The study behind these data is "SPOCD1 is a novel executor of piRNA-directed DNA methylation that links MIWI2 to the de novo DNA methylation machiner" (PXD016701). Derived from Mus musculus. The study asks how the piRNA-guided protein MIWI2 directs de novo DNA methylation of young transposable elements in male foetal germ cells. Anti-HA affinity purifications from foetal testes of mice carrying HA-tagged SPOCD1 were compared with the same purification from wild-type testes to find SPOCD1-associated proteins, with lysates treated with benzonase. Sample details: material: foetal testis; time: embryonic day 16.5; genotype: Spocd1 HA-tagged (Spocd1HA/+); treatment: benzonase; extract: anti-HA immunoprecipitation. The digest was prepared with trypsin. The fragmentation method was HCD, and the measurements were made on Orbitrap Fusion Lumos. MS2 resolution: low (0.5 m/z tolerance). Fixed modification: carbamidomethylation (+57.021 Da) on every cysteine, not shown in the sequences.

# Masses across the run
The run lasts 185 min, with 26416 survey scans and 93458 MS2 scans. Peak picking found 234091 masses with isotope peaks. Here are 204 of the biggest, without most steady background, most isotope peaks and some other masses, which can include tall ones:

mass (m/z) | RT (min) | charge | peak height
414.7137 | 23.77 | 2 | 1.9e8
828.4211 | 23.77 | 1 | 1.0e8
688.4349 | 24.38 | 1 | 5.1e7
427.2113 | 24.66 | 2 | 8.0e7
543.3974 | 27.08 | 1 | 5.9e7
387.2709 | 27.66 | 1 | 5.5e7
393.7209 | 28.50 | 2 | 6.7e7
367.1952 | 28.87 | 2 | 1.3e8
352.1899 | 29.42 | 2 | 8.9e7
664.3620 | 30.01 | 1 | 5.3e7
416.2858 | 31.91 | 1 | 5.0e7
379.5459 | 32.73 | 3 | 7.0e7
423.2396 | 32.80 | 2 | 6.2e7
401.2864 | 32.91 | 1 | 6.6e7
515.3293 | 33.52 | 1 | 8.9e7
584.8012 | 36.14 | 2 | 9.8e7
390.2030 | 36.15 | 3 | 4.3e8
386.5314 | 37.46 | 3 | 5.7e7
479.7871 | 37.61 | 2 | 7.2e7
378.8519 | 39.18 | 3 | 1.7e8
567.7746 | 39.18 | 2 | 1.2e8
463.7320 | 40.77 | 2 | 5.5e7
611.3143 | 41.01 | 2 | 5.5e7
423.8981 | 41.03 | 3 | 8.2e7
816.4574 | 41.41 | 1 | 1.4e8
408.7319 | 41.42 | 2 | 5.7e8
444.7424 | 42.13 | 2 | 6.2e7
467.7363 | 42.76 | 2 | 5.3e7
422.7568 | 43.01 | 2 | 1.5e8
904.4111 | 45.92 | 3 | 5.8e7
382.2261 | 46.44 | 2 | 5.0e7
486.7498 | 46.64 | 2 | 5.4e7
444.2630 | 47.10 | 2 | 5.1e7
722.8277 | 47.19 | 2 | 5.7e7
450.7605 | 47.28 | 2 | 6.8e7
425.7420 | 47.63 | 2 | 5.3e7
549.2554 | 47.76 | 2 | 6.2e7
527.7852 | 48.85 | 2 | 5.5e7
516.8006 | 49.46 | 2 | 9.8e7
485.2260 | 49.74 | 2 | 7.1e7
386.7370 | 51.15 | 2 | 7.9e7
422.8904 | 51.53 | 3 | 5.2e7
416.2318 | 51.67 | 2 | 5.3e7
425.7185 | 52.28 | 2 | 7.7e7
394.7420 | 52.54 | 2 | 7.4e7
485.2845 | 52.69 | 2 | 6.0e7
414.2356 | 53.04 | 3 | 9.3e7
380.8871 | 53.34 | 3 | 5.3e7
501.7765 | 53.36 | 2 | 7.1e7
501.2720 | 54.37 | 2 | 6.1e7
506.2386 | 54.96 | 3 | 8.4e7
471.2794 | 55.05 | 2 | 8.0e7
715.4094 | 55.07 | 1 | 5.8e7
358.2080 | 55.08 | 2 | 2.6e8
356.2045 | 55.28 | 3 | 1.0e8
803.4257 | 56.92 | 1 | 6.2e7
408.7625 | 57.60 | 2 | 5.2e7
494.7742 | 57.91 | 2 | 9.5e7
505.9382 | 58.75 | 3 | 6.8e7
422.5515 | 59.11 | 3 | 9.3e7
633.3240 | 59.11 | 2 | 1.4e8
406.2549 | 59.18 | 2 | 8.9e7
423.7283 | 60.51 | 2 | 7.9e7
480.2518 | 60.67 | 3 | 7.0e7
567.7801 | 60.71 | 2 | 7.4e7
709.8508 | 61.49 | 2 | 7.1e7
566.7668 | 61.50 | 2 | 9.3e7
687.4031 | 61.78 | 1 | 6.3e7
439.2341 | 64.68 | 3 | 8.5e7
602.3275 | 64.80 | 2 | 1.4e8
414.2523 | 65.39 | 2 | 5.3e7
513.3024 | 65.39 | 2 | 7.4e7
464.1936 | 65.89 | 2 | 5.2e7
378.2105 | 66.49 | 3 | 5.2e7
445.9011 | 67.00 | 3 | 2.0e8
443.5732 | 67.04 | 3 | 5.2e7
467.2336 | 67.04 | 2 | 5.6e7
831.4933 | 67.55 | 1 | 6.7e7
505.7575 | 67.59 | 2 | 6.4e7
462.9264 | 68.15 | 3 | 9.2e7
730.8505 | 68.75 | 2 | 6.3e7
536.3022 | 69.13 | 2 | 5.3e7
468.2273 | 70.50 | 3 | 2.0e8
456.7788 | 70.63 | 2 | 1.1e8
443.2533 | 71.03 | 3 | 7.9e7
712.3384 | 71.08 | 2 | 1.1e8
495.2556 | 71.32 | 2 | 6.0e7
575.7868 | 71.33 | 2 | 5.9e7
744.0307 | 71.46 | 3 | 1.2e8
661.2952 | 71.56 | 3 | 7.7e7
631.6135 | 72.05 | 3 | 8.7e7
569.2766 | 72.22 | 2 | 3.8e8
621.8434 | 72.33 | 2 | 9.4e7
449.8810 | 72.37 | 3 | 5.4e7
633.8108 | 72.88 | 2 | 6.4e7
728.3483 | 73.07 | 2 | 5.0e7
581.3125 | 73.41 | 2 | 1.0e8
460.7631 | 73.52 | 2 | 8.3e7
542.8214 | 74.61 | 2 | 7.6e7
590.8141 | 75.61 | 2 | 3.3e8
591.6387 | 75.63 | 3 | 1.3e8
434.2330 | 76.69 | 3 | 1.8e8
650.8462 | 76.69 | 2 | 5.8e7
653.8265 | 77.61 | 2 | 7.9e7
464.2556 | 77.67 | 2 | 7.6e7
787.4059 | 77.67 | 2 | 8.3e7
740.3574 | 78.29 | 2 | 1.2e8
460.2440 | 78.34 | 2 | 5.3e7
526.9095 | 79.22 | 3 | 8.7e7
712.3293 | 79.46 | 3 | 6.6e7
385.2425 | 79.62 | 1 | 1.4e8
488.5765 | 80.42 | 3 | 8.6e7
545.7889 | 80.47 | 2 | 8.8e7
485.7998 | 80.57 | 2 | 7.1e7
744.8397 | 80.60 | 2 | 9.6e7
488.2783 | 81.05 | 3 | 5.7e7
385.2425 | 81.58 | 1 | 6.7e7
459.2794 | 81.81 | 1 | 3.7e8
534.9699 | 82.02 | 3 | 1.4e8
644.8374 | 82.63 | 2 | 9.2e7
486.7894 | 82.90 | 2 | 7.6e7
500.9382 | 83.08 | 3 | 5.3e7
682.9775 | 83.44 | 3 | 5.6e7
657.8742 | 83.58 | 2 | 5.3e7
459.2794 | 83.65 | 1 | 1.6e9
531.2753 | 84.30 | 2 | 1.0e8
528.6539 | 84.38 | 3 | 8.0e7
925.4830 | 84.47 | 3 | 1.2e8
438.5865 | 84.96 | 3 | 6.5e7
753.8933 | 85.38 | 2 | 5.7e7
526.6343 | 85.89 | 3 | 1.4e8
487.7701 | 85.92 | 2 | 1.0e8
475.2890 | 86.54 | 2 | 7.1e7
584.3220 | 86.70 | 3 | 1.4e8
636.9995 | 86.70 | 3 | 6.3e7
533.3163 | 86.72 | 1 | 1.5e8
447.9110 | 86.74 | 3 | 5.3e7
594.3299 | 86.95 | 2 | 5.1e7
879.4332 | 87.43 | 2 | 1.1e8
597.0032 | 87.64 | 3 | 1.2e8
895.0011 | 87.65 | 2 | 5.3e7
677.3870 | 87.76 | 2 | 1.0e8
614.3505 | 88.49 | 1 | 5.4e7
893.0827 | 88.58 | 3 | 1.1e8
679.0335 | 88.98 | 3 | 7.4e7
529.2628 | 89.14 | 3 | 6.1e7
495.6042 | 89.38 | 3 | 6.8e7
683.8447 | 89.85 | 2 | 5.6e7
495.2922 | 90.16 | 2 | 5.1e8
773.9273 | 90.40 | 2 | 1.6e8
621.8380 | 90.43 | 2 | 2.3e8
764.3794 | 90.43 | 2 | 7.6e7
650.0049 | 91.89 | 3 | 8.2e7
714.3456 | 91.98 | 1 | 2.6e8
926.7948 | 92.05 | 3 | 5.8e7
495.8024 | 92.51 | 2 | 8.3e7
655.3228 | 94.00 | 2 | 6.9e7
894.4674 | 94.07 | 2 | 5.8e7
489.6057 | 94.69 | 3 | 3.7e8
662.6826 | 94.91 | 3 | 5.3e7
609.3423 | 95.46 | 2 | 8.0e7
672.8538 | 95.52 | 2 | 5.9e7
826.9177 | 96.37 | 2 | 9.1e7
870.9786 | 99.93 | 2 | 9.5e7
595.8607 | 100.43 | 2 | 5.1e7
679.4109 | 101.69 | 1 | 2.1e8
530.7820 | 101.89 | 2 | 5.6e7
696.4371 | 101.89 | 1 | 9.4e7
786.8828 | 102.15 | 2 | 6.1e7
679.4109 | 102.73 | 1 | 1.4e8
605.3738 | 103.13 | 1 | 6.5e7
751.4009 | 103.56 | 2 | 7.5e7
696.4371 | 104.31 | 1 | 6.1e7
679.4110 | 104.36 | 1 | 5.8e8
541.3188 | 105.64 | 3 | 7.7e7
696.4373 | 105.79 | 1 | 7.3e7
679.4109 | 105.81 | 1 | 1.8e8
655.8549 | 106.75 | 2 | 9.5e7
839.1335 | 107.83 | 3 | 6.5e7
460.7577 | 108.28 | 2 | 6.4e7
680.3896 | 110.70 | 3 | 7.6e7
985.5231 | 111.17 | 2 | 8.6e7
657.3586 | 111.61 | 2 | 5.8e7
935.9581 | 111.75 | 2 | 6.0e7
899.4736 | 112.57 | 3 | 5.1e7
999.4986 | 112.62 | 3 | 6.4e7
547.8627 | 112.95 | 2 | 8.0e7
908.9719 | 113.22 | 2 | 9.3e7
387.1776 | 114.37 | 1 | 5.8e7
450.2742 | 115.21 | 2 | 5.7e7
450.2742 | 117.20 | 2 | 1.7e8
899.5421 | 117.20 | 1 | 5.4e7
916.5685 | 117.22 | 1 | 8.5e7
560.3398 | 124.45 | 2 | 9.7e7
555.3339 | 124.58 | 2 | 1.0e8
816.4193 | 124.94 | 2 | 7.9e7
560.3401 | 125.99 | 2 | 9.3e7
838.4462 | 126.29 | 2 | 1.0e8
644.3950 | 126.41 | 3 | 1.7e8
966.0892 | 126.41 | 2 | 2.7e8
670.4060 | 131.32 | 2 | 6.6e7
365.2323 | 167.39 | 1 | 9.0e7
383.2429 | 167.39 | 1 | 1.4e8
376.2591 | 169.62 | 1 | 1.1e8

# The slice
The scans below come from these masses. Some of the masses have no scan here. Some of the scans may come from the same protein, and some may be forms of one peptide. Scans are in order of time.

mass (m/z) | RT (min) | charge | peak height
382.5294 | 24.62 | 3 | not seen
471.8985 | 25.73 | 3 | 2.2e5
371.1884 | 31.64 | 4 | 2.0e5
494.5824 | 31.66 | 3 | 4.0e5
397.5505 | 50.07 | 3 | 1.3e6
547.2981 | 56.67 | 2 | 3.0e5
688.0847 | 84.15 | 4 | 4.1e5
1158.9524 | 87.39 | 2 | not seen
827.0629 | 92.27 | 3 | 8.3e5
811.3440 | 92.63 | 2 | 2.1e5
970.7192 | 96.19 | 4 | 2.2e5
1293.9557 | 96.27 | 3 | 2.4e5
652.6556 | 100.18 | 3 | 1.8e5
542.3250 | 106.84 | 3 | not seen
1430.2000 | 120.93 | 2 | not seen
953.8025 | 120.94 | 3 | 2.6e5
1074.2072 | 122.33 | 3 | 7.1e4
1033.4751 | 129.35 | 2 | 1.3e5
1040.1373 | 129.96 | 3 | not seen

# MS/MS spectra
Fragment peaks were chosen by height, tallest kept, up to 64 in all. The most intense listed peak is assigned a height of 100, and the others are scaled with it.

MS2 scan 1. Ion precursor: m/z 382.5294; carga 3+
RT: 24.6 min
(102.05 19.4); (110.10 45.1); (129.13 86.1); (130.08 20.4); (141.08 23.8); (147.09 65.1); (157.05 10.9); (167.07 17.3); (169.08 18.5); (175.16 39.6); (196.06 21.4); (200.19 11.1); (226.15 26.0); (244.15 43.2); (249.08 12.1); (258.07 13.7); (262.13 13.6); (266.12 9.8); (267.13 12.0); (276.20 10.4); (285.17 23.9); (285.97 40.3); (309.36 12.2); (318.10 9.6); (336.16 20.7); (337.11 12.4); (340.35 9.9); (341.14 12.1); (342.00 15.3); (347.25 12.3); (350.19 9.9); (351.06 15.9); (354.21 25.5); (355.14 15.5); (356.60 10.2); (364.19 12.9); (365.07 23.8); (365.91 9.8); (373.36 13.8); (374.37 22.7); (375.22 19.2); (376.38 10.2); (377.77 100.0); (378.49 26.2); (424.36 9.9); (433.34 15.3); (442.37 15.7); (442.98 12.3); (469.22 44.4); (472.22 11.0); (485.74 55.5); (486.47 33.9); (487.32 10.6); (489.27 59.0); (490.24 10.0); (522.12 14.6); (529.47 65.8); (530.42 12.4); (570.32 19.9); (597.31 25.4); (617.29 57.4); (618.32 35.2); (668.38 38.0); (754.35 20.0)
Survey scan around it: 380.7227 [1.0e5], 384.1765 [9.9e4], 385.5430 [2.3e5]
Fragment matches:
175.16 → y1
489.27 → y4
617.29 → y5
309.36 → y5^2
754.35 → y6
377.77 → y6^2
529.47 → y9^2
147.09 → a2
157.05 → b2-H2O or y1-H2O
244.15 → b3-H2O or y2-H2O
262.13 → y2 or b3
442.37 → y7^2 or b8^2
485.74 → y8^2 or b9^2
110.10 → Imm-H
490.24 → y4+i
Proposed sequence: SSSEHKNLSR isolated at M+1, secure, 99%
Protein: OTU domain-containing protein 4 (Otud4, B2RRE7)

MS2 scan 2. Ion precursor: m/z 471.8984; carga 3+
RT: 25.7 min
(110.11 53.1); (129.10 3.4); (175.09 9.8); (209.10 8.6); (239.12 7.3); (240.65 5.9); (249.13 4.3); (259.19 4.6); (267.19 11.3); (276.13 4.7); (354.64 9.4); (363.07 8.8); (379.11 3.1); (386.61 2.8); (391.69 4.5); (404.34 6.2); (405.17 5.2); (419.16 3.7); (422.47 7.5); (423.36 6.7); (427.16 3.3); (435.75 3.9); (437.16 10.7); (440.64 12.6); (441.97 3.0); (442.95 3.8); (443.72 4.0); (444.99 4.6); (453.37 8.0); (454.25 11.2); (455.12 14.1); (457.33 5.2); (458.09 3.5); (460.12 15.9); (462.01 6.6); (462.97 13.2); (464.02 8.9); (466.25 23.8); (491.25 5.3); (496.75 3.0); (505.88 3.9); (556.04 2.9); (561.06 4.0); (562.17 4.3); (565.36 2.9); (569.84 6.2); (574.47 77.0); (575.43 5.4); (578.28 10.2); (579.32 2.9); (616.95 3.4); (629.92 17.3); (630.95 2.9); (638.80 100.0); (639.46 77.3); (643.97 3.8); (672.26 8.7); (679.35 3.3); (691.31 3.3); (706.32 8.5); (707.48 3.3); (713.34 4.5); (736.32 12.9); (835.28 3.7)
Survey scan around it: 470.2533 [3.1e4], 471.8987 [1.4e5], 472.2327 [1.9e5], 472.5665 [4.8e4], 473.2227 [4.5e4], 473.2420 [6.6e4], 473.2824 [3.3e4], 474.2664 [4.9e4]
Fragment matches:
175.09 → y1
276.13 → y2
404.34 → y3
491.25 → y4
578.28 → y5
706.32 → y6
835.28 → y7
574.47 → y10^2
638.80 → y11^2
267.19 → b2
354.64 → b6^2
505.88 → b9^2
569.84 → b10^2
629.92 → y11-H2O^2
249.13 → b2-H2O
453.37 → b8-H2O^2
239.12 → a2
466.25 → prec-H2O^3
110.11 → Imm-H
707.48 → y6+i
Proposed sequence: HEGRVEQSSQTR, secure, 99%
Protein: OTU domain-containing protein 4 (Otud4, B2RRE7)

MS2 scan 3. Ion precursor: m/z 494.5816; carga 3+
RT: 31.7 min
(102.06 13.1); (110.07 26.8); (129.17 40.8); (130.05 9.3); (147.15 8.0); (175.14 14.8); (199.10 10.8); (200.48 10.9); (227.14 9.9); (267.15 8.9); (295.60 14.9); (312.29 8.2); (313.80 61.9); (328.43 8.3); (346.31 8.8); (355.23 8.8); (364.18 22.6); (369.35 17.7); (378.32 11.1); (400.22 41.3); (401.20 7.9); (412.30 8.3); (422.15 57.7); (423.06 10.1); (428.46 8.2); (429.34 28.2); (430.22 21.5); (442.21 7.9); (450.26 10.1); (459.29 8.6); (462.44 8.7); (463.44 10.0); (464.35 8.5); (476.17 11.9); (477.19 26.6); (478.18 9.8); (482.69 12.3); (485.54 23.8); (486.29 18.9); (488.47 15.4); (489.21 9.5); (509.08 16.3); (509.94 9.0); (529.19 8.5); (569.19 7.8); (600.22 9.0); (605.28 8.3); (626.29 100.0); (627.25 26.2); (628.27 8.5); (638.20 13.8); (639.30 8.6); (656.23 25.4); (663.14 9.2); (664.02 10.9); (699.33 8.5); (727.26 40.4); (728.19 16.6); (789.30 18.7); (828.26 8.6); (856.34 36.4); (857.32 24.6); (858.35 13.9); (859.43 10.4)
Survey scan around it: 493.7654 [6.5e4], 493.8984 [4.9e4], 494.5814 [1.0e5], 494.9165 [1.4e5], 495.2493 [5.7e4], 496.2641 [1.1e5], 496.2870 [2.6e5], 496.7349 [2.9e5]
Fragment matches:
175.14 → y1
400.22 → y3
529.19 → y4
626.29 → y5
313.80 → y5^2
378.32 → y6^2
569.19 → b5
656.23 → b6
727.26 → b7
364.18 → b7^2
856.34 → b8
638.20 → b6-H2O
355.23 → b7-H2O^2
401.20 → y3+i
627.25 → y5+i
728.19 → b7+i
857.32 → b8+i
Proposed sequence: EREPGSAEPEPKR, secure, 99%
Protein: OTU domain-containing protein 4 (Otud4, B2RRE7)

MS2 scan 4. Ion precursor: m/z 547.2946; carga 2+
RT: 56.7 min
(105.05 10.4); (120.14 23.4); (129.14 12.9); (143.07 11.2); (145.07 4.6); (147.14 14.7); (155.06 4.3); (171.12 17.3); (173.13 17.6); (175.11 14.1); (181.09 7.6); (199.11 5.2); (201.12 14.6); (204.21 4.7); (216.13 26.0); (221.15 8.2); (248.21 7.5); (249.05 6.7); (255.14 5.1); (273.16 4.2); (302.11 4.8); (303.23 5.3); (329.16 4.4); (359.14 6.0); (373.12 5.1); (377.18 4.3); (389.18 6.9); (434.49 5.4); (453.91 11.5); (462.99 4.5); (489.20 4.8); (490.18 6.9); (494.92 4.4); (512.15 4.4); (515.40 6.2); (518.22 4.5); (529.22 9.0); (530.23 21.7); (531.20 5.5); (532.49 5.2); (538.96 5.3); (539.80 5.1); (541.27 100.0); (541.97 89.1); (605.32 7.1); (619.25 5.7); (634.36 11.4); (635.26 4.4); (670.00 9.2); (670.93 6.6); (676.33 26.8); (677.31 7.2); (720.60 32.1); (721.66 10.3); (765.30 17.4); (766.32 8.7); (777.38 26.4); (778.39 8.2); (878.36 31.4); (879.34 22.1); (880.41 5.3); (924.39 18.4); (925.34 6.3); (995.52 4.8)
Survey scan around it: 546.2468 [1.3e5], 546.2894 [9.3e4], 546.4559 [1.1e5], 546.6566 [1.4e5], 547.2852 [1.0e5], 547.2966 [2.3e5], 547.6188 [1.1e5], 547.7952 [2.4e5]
Fragment matches: none
Proposed sequence: no confident match

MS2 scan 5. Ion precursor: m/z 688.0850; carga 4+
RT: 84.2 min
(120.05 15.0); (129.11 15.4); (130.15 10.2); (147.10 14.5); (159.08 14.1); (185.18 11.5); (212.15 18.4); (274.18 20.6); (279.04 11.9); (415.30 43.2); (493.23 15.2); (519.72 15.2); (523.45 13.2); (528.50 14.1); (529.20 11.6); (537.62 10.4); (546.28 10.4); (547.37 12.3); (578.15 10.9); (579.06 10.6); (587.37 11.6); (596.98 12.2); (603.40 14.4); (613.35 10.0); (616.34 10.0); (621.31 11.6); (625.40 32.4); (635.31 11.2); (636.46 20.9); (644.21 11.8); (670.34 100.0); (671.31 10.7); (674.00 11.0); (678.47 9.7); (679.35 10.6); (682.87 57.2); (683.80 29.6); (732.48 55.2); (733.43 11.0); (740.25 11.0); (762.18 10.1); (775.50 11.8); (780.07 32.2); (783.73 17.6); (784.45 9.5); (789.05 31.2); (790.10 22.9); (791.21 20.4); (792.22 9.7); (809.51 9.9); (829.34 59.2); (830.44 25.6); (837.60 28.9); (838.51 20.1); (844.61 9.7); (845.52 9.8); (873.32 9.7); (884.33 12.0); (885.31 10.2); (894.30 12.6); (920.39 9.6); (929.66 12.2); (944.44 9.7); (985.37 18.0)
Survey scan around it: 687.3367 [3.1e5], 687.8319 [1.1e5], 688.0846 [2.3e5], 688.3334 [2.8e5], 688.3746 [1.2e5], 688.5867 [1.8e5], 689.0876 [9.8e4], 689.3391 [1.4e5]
Fragment matches:
829.34 → y7
415.30 → y7^2
944.44 → y8
523.45 → y9^2
596.98 → y10^2
625.40 → y11^2
682.87 → y12^2
789.05 → y14^2
587.37 → b12^2
644.21 → b13^2
129.11 → a2
732.48 → y6 or y13^2
120.05 → Imm-F
830.44 → y7+i
Proposed sequence: VGEAFHASSTSVLVDGFTDPSNNKNR, probable, 90%
Protein: Mothers against decapentaplegic homolog 1 (Smad1, P70340)

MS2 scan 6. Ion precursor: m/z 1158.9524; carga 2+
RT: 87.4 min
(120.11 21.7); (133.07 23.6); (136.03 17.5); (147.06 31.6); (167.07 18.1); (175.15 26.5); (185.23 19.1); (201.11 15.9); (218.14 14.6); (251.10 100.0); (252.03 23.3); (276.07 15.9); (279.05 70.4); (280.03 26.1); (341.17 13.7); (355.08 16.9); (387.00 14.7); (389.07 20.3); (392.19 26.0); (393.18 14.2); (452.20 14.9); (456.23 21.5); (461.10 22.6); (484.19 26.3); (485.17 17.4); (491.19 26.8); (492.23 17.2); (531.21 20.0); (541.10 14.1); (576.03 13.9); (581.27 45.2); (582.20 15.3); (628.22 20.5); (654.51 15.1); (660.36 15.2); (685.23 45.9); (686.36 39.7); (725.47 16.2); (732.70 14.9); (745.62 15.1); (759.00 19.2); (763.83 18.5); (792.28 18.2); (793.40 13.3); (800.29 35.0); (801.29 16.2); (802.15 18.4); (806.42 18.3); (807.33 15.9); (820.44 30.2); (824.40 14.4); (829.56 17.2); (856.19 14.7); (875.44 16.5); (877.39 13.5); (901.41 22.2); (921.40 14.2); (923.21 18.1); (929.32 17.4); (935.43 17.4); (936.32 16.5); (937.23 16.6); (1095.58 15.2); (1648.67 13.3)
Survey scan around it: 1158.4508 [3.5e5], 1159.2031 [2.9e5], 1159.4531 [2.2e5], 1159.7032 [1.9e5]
Fragment matches: none
Proposed sequence: no reliable match

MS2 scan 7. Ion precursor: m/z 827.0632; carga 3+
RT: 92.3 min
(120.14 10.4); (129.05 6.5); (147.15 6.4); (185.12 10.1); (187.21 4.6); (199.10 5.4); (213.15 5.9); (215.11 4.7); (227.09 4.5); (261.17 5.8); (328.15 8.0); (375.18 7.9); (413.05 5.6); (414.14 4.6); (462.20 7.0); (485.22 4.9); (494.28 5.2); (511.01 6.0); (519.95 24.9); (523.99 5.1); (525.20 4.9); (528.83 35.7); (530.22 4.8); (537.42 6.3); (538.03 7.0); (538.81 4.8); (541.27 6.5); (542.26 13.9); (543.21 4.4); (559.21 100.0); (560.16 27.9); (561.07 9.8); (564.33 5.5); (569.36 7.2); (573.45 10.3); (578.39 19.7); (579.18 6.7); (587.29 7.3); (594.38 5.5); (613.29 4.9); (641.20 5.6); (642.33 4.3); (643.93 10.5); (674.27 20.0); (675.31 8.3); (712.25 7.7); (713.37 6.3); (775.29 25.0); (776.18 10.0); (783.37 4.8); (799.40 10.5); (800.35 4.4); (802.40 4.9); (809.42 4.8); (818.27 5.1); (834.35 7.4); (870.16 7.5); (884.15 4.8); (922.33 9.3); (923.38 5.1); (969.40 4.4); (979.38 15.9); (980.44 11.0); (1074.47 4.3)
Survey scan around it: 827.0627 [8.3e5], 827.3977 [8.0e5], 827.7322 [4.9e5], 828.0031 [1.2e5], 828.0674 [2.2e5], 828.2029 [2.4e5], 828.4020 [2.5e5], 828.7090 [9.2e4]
Against scan 5, the neutral mass is about 270.14 Da lighter. Recurring here: that scan's b12^2 and b13^2. Shifted by that mass: that scan's y7 to 559.21 (y5 here), y8 to 674.27 (y6 here).
Fragment matches:
147.15 → y1
261.17 → y2
375.18 → y3
462.20 → y4
559.21 → y5
674.27 → y6
775.29 → y7
922.33 → y8
979.38 → y9
641.20 → b6
712.25 → b7
799.40 → b8
494.28 → b10^2
1074.47 → b11
587.29 → b12^2
643.93 → b13^2
541.27 → y5-H2O
542.26 → y5-NH3
969.40 → b10-H2O
528.83 → b11-H2O^2
578.39 → b12-H2O^2
613.29 → a6
120.14 → Imm-F
543.21 → y5-NH3+i
560.16 → y5+i
675.31 → y6+i
776.18 → y7+i
800.35 → b8+i
923.38 → y8+i
980.44 → y9+i
Proposed sequence: VGEAFHASSTSVLVDGFTDPSNNK, secure, 99%
Protein: Mothers against decapentaplegic homolog 1 (Smad1, P70340) (or a close relative)

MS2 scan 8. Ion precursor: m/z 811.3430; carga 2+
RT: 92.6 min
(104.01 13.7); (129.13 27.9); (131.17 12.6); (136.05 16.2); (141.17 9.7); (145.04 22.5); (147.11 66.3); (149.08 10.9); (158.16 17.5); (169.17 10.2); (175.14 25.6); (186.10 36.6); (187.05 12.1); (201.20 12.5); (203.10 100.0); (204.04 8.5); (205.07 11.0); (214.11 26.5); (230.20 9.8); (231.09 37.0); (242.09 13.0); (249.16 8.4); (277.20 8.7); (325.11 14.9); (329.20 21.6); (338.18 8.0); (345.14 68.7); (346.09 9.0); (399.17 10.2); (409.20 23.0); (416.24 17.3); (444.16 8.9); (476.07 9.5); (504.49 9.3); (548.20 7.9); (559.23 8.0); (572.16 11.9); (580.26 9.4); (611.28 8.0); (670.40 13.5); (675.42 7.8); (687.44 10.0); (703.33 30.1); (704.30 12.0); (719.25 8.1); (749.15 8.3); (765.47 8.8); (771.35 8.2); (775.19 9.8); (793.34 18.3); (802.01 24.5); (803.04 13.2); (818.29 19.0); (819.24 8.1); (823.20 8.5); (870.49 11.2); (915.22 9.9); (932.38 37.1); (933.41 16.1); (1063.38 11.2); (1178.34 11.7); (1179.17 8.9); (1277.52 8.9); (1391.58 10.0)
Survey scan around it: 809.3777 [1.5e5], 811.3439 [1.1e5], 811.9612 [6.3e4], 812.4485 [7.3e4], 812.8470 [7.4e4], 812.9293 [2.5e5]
Fragment matches:
175.14 → y1
338.18 → y2
409.20 → y3
572.16 → y4
703.33 → y5
818.29 → y6
932.38 → y7
1063.38 → y8
1178.34 → y9
1277.52 → y10
1391.58 → y11
231.09 → b2
345.14 → b3
444.16 → b4
559.23 → b5
158.16 → y1-NH3
203.10 → a2
416.24 → a4
136.05 → Imm-Y
704.30 → y5+i
819.24 → y6+i
933.41 → y7+i
1179.17 → y9+i
Proposed sequence: MVNVDMNDMYAYR, secure, 99%
Protein: 1-phosphatidylinositol 4,5-bisphosphate phosphodiesterase delta-3 (Plcd3, Q8K2J0)

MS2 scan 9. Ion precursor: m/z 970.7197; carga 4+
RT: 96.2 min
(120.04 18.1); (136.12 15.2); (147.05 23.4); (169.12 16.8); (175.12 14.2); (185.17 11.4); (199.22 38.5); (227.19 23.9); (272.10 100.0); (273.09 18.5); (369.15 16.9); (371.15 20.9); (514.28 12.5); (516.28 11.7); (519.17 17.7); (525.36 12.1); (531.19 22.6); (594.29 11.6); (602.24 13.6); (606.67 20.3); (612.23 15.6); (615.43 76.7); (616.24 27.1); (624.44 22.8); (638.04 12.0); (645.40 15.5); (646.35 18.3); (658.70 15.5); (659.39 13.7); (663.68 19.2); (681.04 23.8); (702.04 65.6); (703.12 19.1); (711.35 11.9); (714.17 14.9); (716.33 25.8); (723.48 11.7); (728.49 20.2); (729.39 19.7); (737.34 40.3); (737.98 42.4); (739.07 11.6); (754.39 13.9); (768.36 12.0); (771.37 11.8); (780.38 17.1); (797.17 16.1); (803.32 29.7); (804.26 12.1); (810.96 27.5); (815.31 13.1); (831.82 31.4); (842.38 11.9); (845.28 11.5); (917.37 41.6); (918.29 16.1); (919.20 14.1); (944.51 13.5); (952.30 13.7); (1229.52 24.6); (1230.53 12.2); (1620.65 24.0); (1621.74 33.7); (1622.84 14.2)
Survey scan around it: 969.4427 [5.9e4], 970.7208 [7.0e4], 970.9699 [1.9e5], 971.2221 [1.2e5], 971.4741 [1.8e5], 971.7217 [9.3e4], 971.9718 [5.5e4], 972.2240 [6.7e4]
Fragment matches:
175.12 → y1
272.10 → y2
371.15 → y3
531.19 → y4
602.24 → y5
716.33 → y6
803.32 → y7
917.37 → y8
1229.52 → y11
615.43 → y11^2
658.70 → y12^2
227.19 → b2
519.17 → b4
638.04 → b10^2
702.04 → b11^2
737.34 → b12^2
1620.65 → b13
810.96 → b13^2
199.22 → a2
120.04 → Imm-F
136.12 → Imm-Y
804.26 → y7+i
918.29 → y8+i
1230.53 → y11+i
Proposed sequence: LLYEIQNRDEQAFPALSSSSVSQSPSQNSNACVPR, secure, 99%
Protein: OTU domain-containing protein 4 (Otud4, B2RRE7)

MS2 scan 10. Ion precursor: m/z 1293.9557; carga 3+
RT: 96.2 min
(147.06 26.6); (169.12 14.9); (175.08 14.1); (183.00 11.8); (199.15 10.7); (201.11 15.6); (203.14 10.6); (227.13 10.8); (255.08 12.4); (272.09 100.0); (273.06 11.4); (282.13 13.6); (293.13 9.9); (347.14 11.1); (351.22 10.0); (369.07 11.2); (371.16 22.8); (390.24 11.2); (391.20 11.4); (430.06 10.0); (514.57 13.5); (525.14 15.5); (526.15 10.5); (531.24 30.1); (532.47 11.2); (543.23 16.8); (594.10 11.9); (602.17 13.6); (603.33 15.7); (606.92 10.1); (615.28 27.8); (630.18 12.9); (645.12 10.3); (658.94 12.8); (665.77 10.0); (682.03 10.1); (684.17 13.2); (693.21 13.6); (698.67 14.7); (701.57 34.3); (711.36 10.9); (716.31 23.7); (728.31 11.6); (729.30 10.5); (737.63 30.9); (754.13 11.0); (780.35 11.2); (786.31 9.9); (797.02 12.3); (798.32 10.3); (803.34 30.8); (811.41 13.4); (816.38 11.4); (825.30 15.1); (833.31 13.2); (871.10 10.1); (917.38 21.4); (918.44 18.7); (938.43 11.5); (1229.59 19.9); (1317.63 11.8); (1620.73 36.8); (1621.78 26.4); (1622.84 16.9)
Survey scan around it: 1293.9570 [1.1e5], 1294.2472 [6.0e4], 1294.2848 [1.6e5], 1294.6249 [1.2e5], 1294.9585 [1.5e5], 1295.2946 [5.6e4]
Same neutral mass as scan 9, in a different charge state and at about the same time. Shared peaks include that scan's y3, y4, y5, y6, y7, y8, y11 and y12^2.
Fragment matches:
175.08 → y1
272.09 → y2
371.16 → y3
531.24 → y4
602.17 → y5
716.31 → y6
803.34 → y7
917.38 → y8
1229.59 → y11
658.94 → y12^2
227.13 → b2
390.24 → b3
701.57 → b11^2
737.63 → b12^2
1620.73 → b13
255.08 → y2-NH3
786.31 → y7-NH3
199.15 → a2
615.28 → y11^2 or b5-NH3
1317.63 → b24-NH3^2 or b24-H2O^2
1621.78 → b13+i
Proposed sequence: LLYEIQNRDEQAFPALSSSSVSQSPSQNSNACVPR, probable, 90%
Protein: OTU domain-containing protein 4 (Otud4, B2RRE7)

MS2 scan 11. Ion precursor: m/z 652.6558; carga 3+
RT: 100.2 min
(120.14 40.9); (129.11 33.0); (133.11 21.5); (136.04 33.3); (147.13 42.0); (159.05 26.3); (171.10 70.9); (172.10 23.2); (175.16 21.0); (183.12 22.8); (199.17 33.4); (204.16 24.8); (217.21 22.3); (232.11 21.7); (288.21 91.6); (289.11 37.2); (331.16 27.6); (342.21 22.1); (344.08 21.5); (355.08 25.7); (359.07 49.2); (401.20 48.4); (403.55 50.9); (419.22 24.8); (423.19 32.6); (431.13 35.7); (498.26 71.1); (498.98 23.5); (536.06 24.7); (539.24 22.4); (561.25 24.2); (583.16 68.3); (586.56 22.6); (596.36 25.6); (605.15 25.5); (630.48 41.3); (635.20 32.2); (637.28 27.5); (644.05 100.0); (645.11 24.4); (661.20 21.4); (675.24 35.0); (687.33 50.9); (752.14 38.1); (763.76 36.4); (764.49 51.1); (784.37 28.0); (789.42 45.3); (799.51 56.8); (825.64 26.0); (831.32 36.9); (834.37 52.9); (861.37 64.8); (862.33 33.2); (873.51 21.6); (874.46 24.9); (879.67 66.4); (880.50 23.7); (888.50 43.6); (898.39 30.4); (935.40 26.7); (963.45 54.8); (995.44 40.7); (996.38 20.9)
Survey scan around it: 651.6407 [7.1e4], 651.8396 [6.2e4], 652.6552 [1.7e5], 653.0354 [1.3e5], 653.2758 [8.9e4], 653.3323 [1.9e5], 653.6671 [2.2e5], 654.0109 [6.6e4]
Fragment matches:
175.16 → y1
288.21 → y2
539.24 → y9^2
596.36 → y10^2
763.76 → y13^2
799.51 → y14^2
879.67 → y15^2
199.17 → b2
359.07 → b3
583.16 → b11^2
171.10 → a2
331.16 → a3
120.14 → Imm-F
136.04 → Imm-Y
Proposed sequence: VVCAGYDN(deam)GDIKLFDLR, probable, 85% or something unlisted, outside chance, 15%
Protein: Dynein axonemal assembly factor 10 (Dnaaf10, Q8BGF3)

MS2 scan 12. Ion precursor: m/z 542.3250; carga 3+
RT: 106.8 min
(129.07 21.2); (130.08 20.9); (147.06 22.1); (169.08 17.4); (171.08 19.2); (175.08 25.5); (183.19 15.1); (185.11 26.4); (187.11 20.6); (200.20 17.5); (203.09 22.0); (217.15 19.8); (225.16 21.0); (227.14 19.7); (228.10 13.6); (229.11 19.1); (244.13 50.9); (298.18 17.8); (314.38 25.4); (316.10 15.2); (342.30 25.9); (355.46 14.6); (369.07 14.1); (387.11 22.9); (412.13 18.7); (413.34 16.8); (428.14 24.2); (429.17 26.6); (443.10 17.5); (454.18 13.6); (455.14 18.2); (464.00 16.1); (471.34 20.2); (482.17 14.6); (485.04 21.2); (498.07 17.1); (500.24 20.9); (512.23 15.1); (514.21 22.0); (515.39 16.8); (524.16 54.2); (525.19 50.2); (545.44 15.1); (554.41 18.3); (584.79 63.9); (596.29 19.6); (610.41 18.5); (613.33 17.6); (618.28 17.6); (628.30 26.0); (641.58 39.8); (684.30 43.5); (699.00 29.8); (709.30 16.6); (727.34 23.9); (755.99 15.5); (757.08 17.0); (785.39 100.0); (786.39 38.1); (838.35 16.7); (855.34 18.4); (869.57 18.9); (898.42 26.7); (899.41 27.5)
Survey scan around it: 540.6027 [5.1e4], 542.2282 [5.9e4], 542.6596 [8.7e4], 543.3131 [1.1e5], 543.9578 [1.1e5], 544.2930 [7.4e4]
Fragment matches:
147.06 → y1
244.13 → y2
613.33 → y5
684.30 → y6
785.39 → y7
898.42 → y8
203.09 → b2
316.10 → b3
387.11 → b4
500.24 → b5
628.30 → b6
727.34 → b7
471.34 → b9^2
129.07 → y1-H2O
596.29 → y5-NH3
709.30 → b7-H2O
175.08 → a2
786.39 → y7+i
Proposed sequence: TTLAIQVLTAQQLPK, secure, 99%
Protein: 1-phosphatidylinositol 4,5-bisphosphate phosphodiesterase delta-3 (Plcd3, Q8K2J0)

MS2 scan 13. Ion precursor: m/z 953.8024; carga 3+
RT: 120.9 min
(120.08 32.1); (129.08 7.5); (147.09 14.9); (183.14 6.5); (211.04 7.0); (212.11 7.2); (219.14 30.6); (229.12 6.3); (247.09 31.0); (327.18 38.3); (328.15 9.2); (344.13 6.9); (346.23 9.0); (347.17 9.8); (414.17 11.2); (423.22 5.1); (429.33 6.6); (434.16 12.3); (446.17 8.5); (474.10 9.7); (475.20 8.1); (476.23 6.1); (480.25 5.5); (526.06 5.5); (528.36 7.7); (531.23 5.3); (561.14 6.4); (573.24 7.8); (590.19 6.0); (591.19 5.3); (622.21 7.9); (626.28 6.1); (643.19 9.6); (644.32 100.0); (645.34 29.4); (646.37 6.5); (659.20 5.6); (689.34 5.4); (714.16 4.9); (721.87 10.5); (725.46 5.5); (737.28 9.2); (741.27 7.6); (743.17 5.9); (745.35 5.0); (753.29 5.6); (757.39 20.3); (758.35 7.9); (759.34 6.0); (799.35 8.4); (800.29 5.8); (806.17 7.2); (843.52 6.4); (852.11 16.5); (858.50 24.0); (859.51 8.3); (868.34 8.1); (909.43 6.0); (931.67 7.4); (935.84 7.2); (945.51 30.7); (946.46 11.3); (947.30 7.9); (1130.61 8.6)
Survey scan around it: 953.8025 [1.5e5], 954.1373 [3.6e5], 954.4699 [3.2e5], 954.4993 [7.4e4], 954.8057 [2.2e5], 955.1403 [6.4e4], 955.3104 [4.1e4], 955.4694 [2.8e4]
Fragment matches:
147.09 → y1
347.17 → y3
434.16 → y4
644.32 → y6
757.39 → y7
858.50 → y8
945.51 → y9
1130.61 → y11
852.11 → y16^2
247.09 → b2
346.23 → b3
590.19 → b5
753.29 → b6
868.34 → b7
129.08 → y1-H2O
626.28 → y6-H2O
737.28 → y14-H2O^2
229.12 → b2-H2O
219.14 → a2
120.08 → Imm-F
645.34 → y6+i
758.35 → y7+i
859.51 → y8+i
946.46 → y9+i
Proposed sequence: FVVEDYDTTSPNDFVGQSTLPLSSLK, secure, 99%
Protein: 1-phosphatidylinositol 4,5-bisphosphate phosphodiesterase delta-3 (Plcd3, Q8K2J0)

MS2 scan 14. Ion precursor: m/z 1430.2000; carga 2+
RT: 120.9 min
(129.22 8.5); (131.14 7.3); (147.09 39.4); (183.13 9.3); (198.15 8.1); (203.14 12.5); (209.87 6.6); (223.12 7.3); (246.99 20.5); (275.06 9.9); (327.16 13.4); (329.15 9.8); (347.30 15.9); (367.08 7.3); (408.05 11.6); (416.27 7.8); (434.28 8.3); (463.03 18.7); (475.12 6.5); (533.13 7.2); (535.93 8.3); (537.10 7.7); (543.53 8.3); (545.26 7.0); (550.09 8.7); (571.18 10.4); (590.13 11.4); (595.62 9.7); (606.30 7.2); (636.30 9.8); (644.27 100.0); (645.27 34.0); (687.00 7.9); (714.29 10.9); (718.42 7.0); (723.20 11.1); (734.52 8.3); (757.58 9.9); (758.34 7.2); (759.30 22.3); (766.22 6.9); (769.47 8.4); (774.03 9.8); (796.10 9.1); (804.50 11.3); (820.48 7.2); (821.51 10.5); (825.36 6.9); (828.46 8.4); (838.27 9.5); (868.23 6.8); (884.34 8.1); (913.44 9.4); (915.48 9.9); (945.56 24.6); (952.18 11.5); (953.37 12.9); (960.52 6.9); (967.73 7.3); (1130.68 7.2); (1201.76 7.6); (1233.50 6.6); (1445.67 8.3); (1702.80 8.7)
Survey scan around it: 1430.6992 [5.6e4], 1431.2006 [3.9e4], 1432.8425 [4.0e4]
The same neutral mass as scan 13, in a different charge state and at about the same time. The peaks in common include that scan's b7, y1, y3, y4, y6, y7, y9 and y11.
Fragment matches:
147.09 → y1
347.30 → y3
434.28 → y4
644.27 → y6
757.58 → y7
945.56 → y9
1130.68 → y11
1702.80 → y16
246.99 → b2
475.12 → b4
590.13 → b5
868.23 → b7
129.22 → y1-H2O
416.27 → y4-H2O
329.15 → y3-H2O or b3-NH3
645.27 → y6+i
Proposed sequence: FVVEDYDTTSPNDFVGQSTLPLSSLK, probable, 90%
Protein: 1-phosphatidylinositol 4,5-bisphosphate phosphodiesterase delta-3 (Plcd3, Q8K2J0)

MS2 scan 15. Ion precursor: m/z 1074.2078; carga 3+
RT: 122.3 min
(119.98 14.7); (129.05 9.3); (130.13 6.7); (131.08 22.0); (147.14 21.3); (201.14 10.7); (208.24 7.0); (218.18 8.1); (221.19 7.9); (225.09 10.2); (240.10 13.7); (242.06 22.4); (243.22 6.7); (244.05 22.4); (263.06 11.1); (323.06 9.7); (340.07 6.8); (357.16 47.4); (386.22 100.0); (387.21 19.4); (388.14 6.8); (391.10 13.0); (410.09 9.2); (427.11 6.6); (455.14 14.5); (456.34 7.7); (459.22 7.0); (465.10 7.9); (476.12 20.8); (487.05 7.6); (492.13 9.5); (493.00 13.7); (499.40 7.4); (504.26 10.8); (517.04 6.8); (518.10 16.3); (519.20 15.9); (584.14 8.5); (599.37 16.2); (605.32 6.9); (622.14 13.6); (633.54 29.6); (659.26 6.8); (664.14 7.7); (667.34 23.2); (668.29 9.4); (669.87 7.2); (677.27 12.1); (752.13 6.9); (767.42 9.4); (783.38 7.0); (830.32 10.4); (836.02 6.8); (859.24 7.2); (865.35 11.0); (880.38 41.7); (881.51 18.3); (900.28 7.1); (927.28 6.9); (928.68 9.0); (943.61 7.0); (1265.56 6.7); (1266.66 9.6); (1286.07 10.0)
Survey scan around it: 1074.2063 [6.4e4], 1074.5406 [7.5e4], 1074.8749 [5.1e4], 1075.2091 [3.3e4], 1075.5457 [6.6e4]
Fragment matches:
147.14 → y1
218.18 → y2
386.22 → y4
499.40 → y5
667.34 → y7
830.32 → y8
943.61 → y9
633.54 → y12^2
1286.07 → y23^2
242.06 → b2
357.16 → b3
504.26 → b4
129.05 → y1-H2O
201.14 → y2-NH3
225.09 → b2-NH3
340.07 → b3-NH3
119.98 → Imm-F
387.21 → y4+i
668.29 → y7+i
Proposed sequence: LQDFFTTDPDLEEFQEPPKLYPAIPAAK, secure, 99%
Protein: DNA (cytosine-5)-methyltransferase 3B (Dnmt3b, Q3KR45)

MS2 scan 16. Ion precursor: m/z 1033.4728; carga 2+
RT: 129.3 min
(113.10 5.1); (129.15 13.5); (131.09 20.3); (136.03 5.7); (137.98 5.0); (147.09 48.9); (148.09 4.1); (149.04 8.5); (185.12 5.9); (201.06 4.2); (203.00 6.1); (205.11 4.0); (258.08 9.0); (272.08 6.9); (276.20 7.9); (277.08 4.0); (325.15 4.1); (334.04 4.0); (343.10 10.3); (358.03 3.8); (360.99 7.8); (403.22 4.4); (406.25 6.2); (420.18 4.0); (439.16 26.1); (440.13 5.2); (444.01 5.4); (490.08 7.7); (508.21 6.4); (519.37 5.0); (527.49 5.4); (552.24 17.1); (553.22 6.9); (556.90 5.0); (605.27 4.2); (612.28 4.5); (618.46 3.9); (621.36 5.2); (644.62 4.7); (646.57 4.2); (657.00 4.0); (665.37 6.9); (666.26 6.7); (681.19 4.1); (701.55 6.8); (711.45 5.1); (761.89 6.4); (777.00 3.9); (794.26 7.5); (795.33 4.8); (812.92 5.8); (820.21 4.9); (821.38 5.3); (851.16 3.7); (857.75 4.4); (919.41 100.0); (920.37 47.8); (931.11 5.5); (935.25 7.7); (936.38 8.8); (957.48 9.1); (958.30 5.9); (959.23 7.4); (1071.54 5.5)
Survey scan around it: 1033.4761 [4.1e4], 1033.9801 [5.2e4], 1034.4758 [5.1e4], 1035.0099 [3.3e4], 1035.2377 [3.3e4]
Fragment matches:
147.09 → y1
276.20 → y2
439.16 → y3
552.24 → y4
665.37 → y5
794.26 → y6
957.48 → y7
203.00 → b2
508.21 → b5
129.15 → y1-H2O
258.08 → y2-H2O
185.12 → b2-H2O
272.08 → b3-H2O
343.10 → b4-H2O
490.08 → b5-H2O
136.03 → Imm-Y
440.13 → y3+i
553.22 → y4+i
795.33 → y6+i
958.30 → y7+i
Proposed sequence: DSSAM(ox)CQSLLYELLYEK, secure, 99%
Protein: OTU domain-containing protein 4 (Otud4, B2RRE7)

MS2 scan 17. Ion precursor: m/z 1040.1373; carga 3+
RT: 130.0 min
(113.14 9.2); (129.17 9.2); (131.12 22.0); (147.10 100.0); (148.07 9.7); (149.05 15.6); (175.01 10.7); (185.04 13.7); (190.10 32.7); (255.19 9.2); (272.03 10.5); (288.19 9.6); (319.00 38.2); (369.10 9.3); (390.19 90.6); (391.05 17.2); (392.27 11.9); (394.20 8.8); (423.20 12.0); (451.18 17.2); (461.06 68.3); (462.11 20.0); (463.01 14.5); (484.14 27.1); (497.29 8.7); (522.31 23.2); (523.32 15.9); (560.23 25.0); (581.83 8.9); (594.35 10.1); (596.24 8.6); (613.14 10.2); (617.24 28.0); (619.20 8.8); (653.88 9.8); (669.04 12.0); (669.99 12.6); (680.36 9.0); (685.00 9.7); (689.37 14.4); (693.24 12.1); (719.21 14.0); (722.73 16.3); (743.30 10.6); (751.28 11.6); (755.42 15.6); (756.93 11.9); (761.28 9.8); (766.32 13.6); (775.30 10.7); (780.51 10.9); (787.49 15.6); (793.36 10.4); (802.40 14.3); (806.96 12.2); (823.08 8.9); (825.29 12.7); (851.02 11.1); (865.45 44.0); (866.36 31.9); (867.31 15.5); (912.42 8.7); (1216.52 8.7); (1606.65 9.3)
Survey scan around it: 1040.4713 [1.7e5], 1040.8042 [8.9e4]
Fragment matches:
175.01 → y1
288.19 → y2
451.18 → y3
522.31 → y4
865.45 → y7
1606.65 → y14
1216.52 → y23^2
190.10 → b1
319.00 → b2
390.19 → b3
461.06 → b4
560.23 → b5
617.24 → b6
756.93 → b16^2
391.05 → b3+i
462.11 → b4+i
Proposed sequence: (ac)-M(ox)EAAVGAPDGVDQGGVGPLEDETPMDAYLR, secure, 99%
Protein: OTU domain-containing protein 4 (Otud4, B2RRE7)

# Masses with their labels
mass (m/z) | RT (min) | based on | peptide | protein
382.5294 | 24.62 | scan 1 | SSSEHKNLSR isolated at M+1 | Otud4
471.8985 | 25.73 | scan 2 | HEGRVEQSSQTR | Otud4
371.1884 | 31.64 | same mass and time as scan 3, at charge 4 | EREPGSAEPEPKR | Otud4
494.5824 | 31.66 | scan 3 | EREPGSAEPEPKR | Otud4
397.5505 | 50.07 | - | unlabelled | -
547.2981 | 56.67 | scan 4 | unlabelled | -
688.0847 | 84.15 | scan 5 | VGEAFHASSTSVLVDGFTDPSNNKNR | Smad1
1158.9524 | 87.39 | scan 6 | unlabelled | -
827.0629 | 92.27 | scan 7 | VGEAFHASSTSVLVDGFTDPSNNK | Smad1 (or a close relative)
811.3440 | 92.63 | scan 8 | MVNVDMNDMYAYR | Plcd3
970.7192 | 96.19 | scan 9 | LLYEIQNRDEQAFPALSSSSVSQSPSQNSNACVPR | Otud4
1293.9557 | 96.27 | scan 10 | LLYEIQNRDEQAFPALSSSSVSQSPSQNSNACVPR | Otud4
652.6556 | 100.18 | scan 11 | VVCAGYDN(deam)GDIKLFDLR | Dnaaf10
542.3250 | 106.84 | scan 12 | TTLAIQVLTAQQLPK | Plcd3
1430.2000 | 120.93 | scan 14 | FVVEDYDTTSPNDFVGQSTLPLSSLK | Plcd3
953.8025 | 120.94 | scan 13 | FVVEDYDTTSPNDFVGQSTLPLSSLK | Plcd3
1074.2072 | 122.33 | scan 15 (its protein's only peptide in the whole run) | LQDFFTTDPDLEEFQEPPKLYPAIPAAK | Dnmt3b (rests on one peptide)
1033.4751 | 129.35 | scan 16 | DSSAM(ox)CQSLLYELLYEK | Otud4
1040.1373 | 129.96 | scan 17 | (ac)-M(ox)EAAVGAPDGVDQGGVGPLEDETPMDAYLR | Otud4

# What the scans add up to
- Scans 1, 2, 3, 9, 10, 16 and 17: 6 peptides of OTU domain-containing protein 4 (Otud4, B2RRE7). These scans cover residues 1-30, 159-175, 403-412, 457-491, 927-938 and 965-977 of its 1107 residues.
- Scans 5 and 7: 2 peptides of Mothers against decapentaplegic homolog 1 (Smad1, P70340). These scans cover residues 283-308 of its 465 residues. 1 of the peptides could also come from a close relative.
- Scans 8, 12, 13 and 14: 3 peptides of 1-phosphatidylinositol 4,5-bisphosphate phosphodiesterase delta-3 (Plcd3, Q8K2J0). These scans cover residues 209-221, 656-670 and 730-755 of its 785 residues.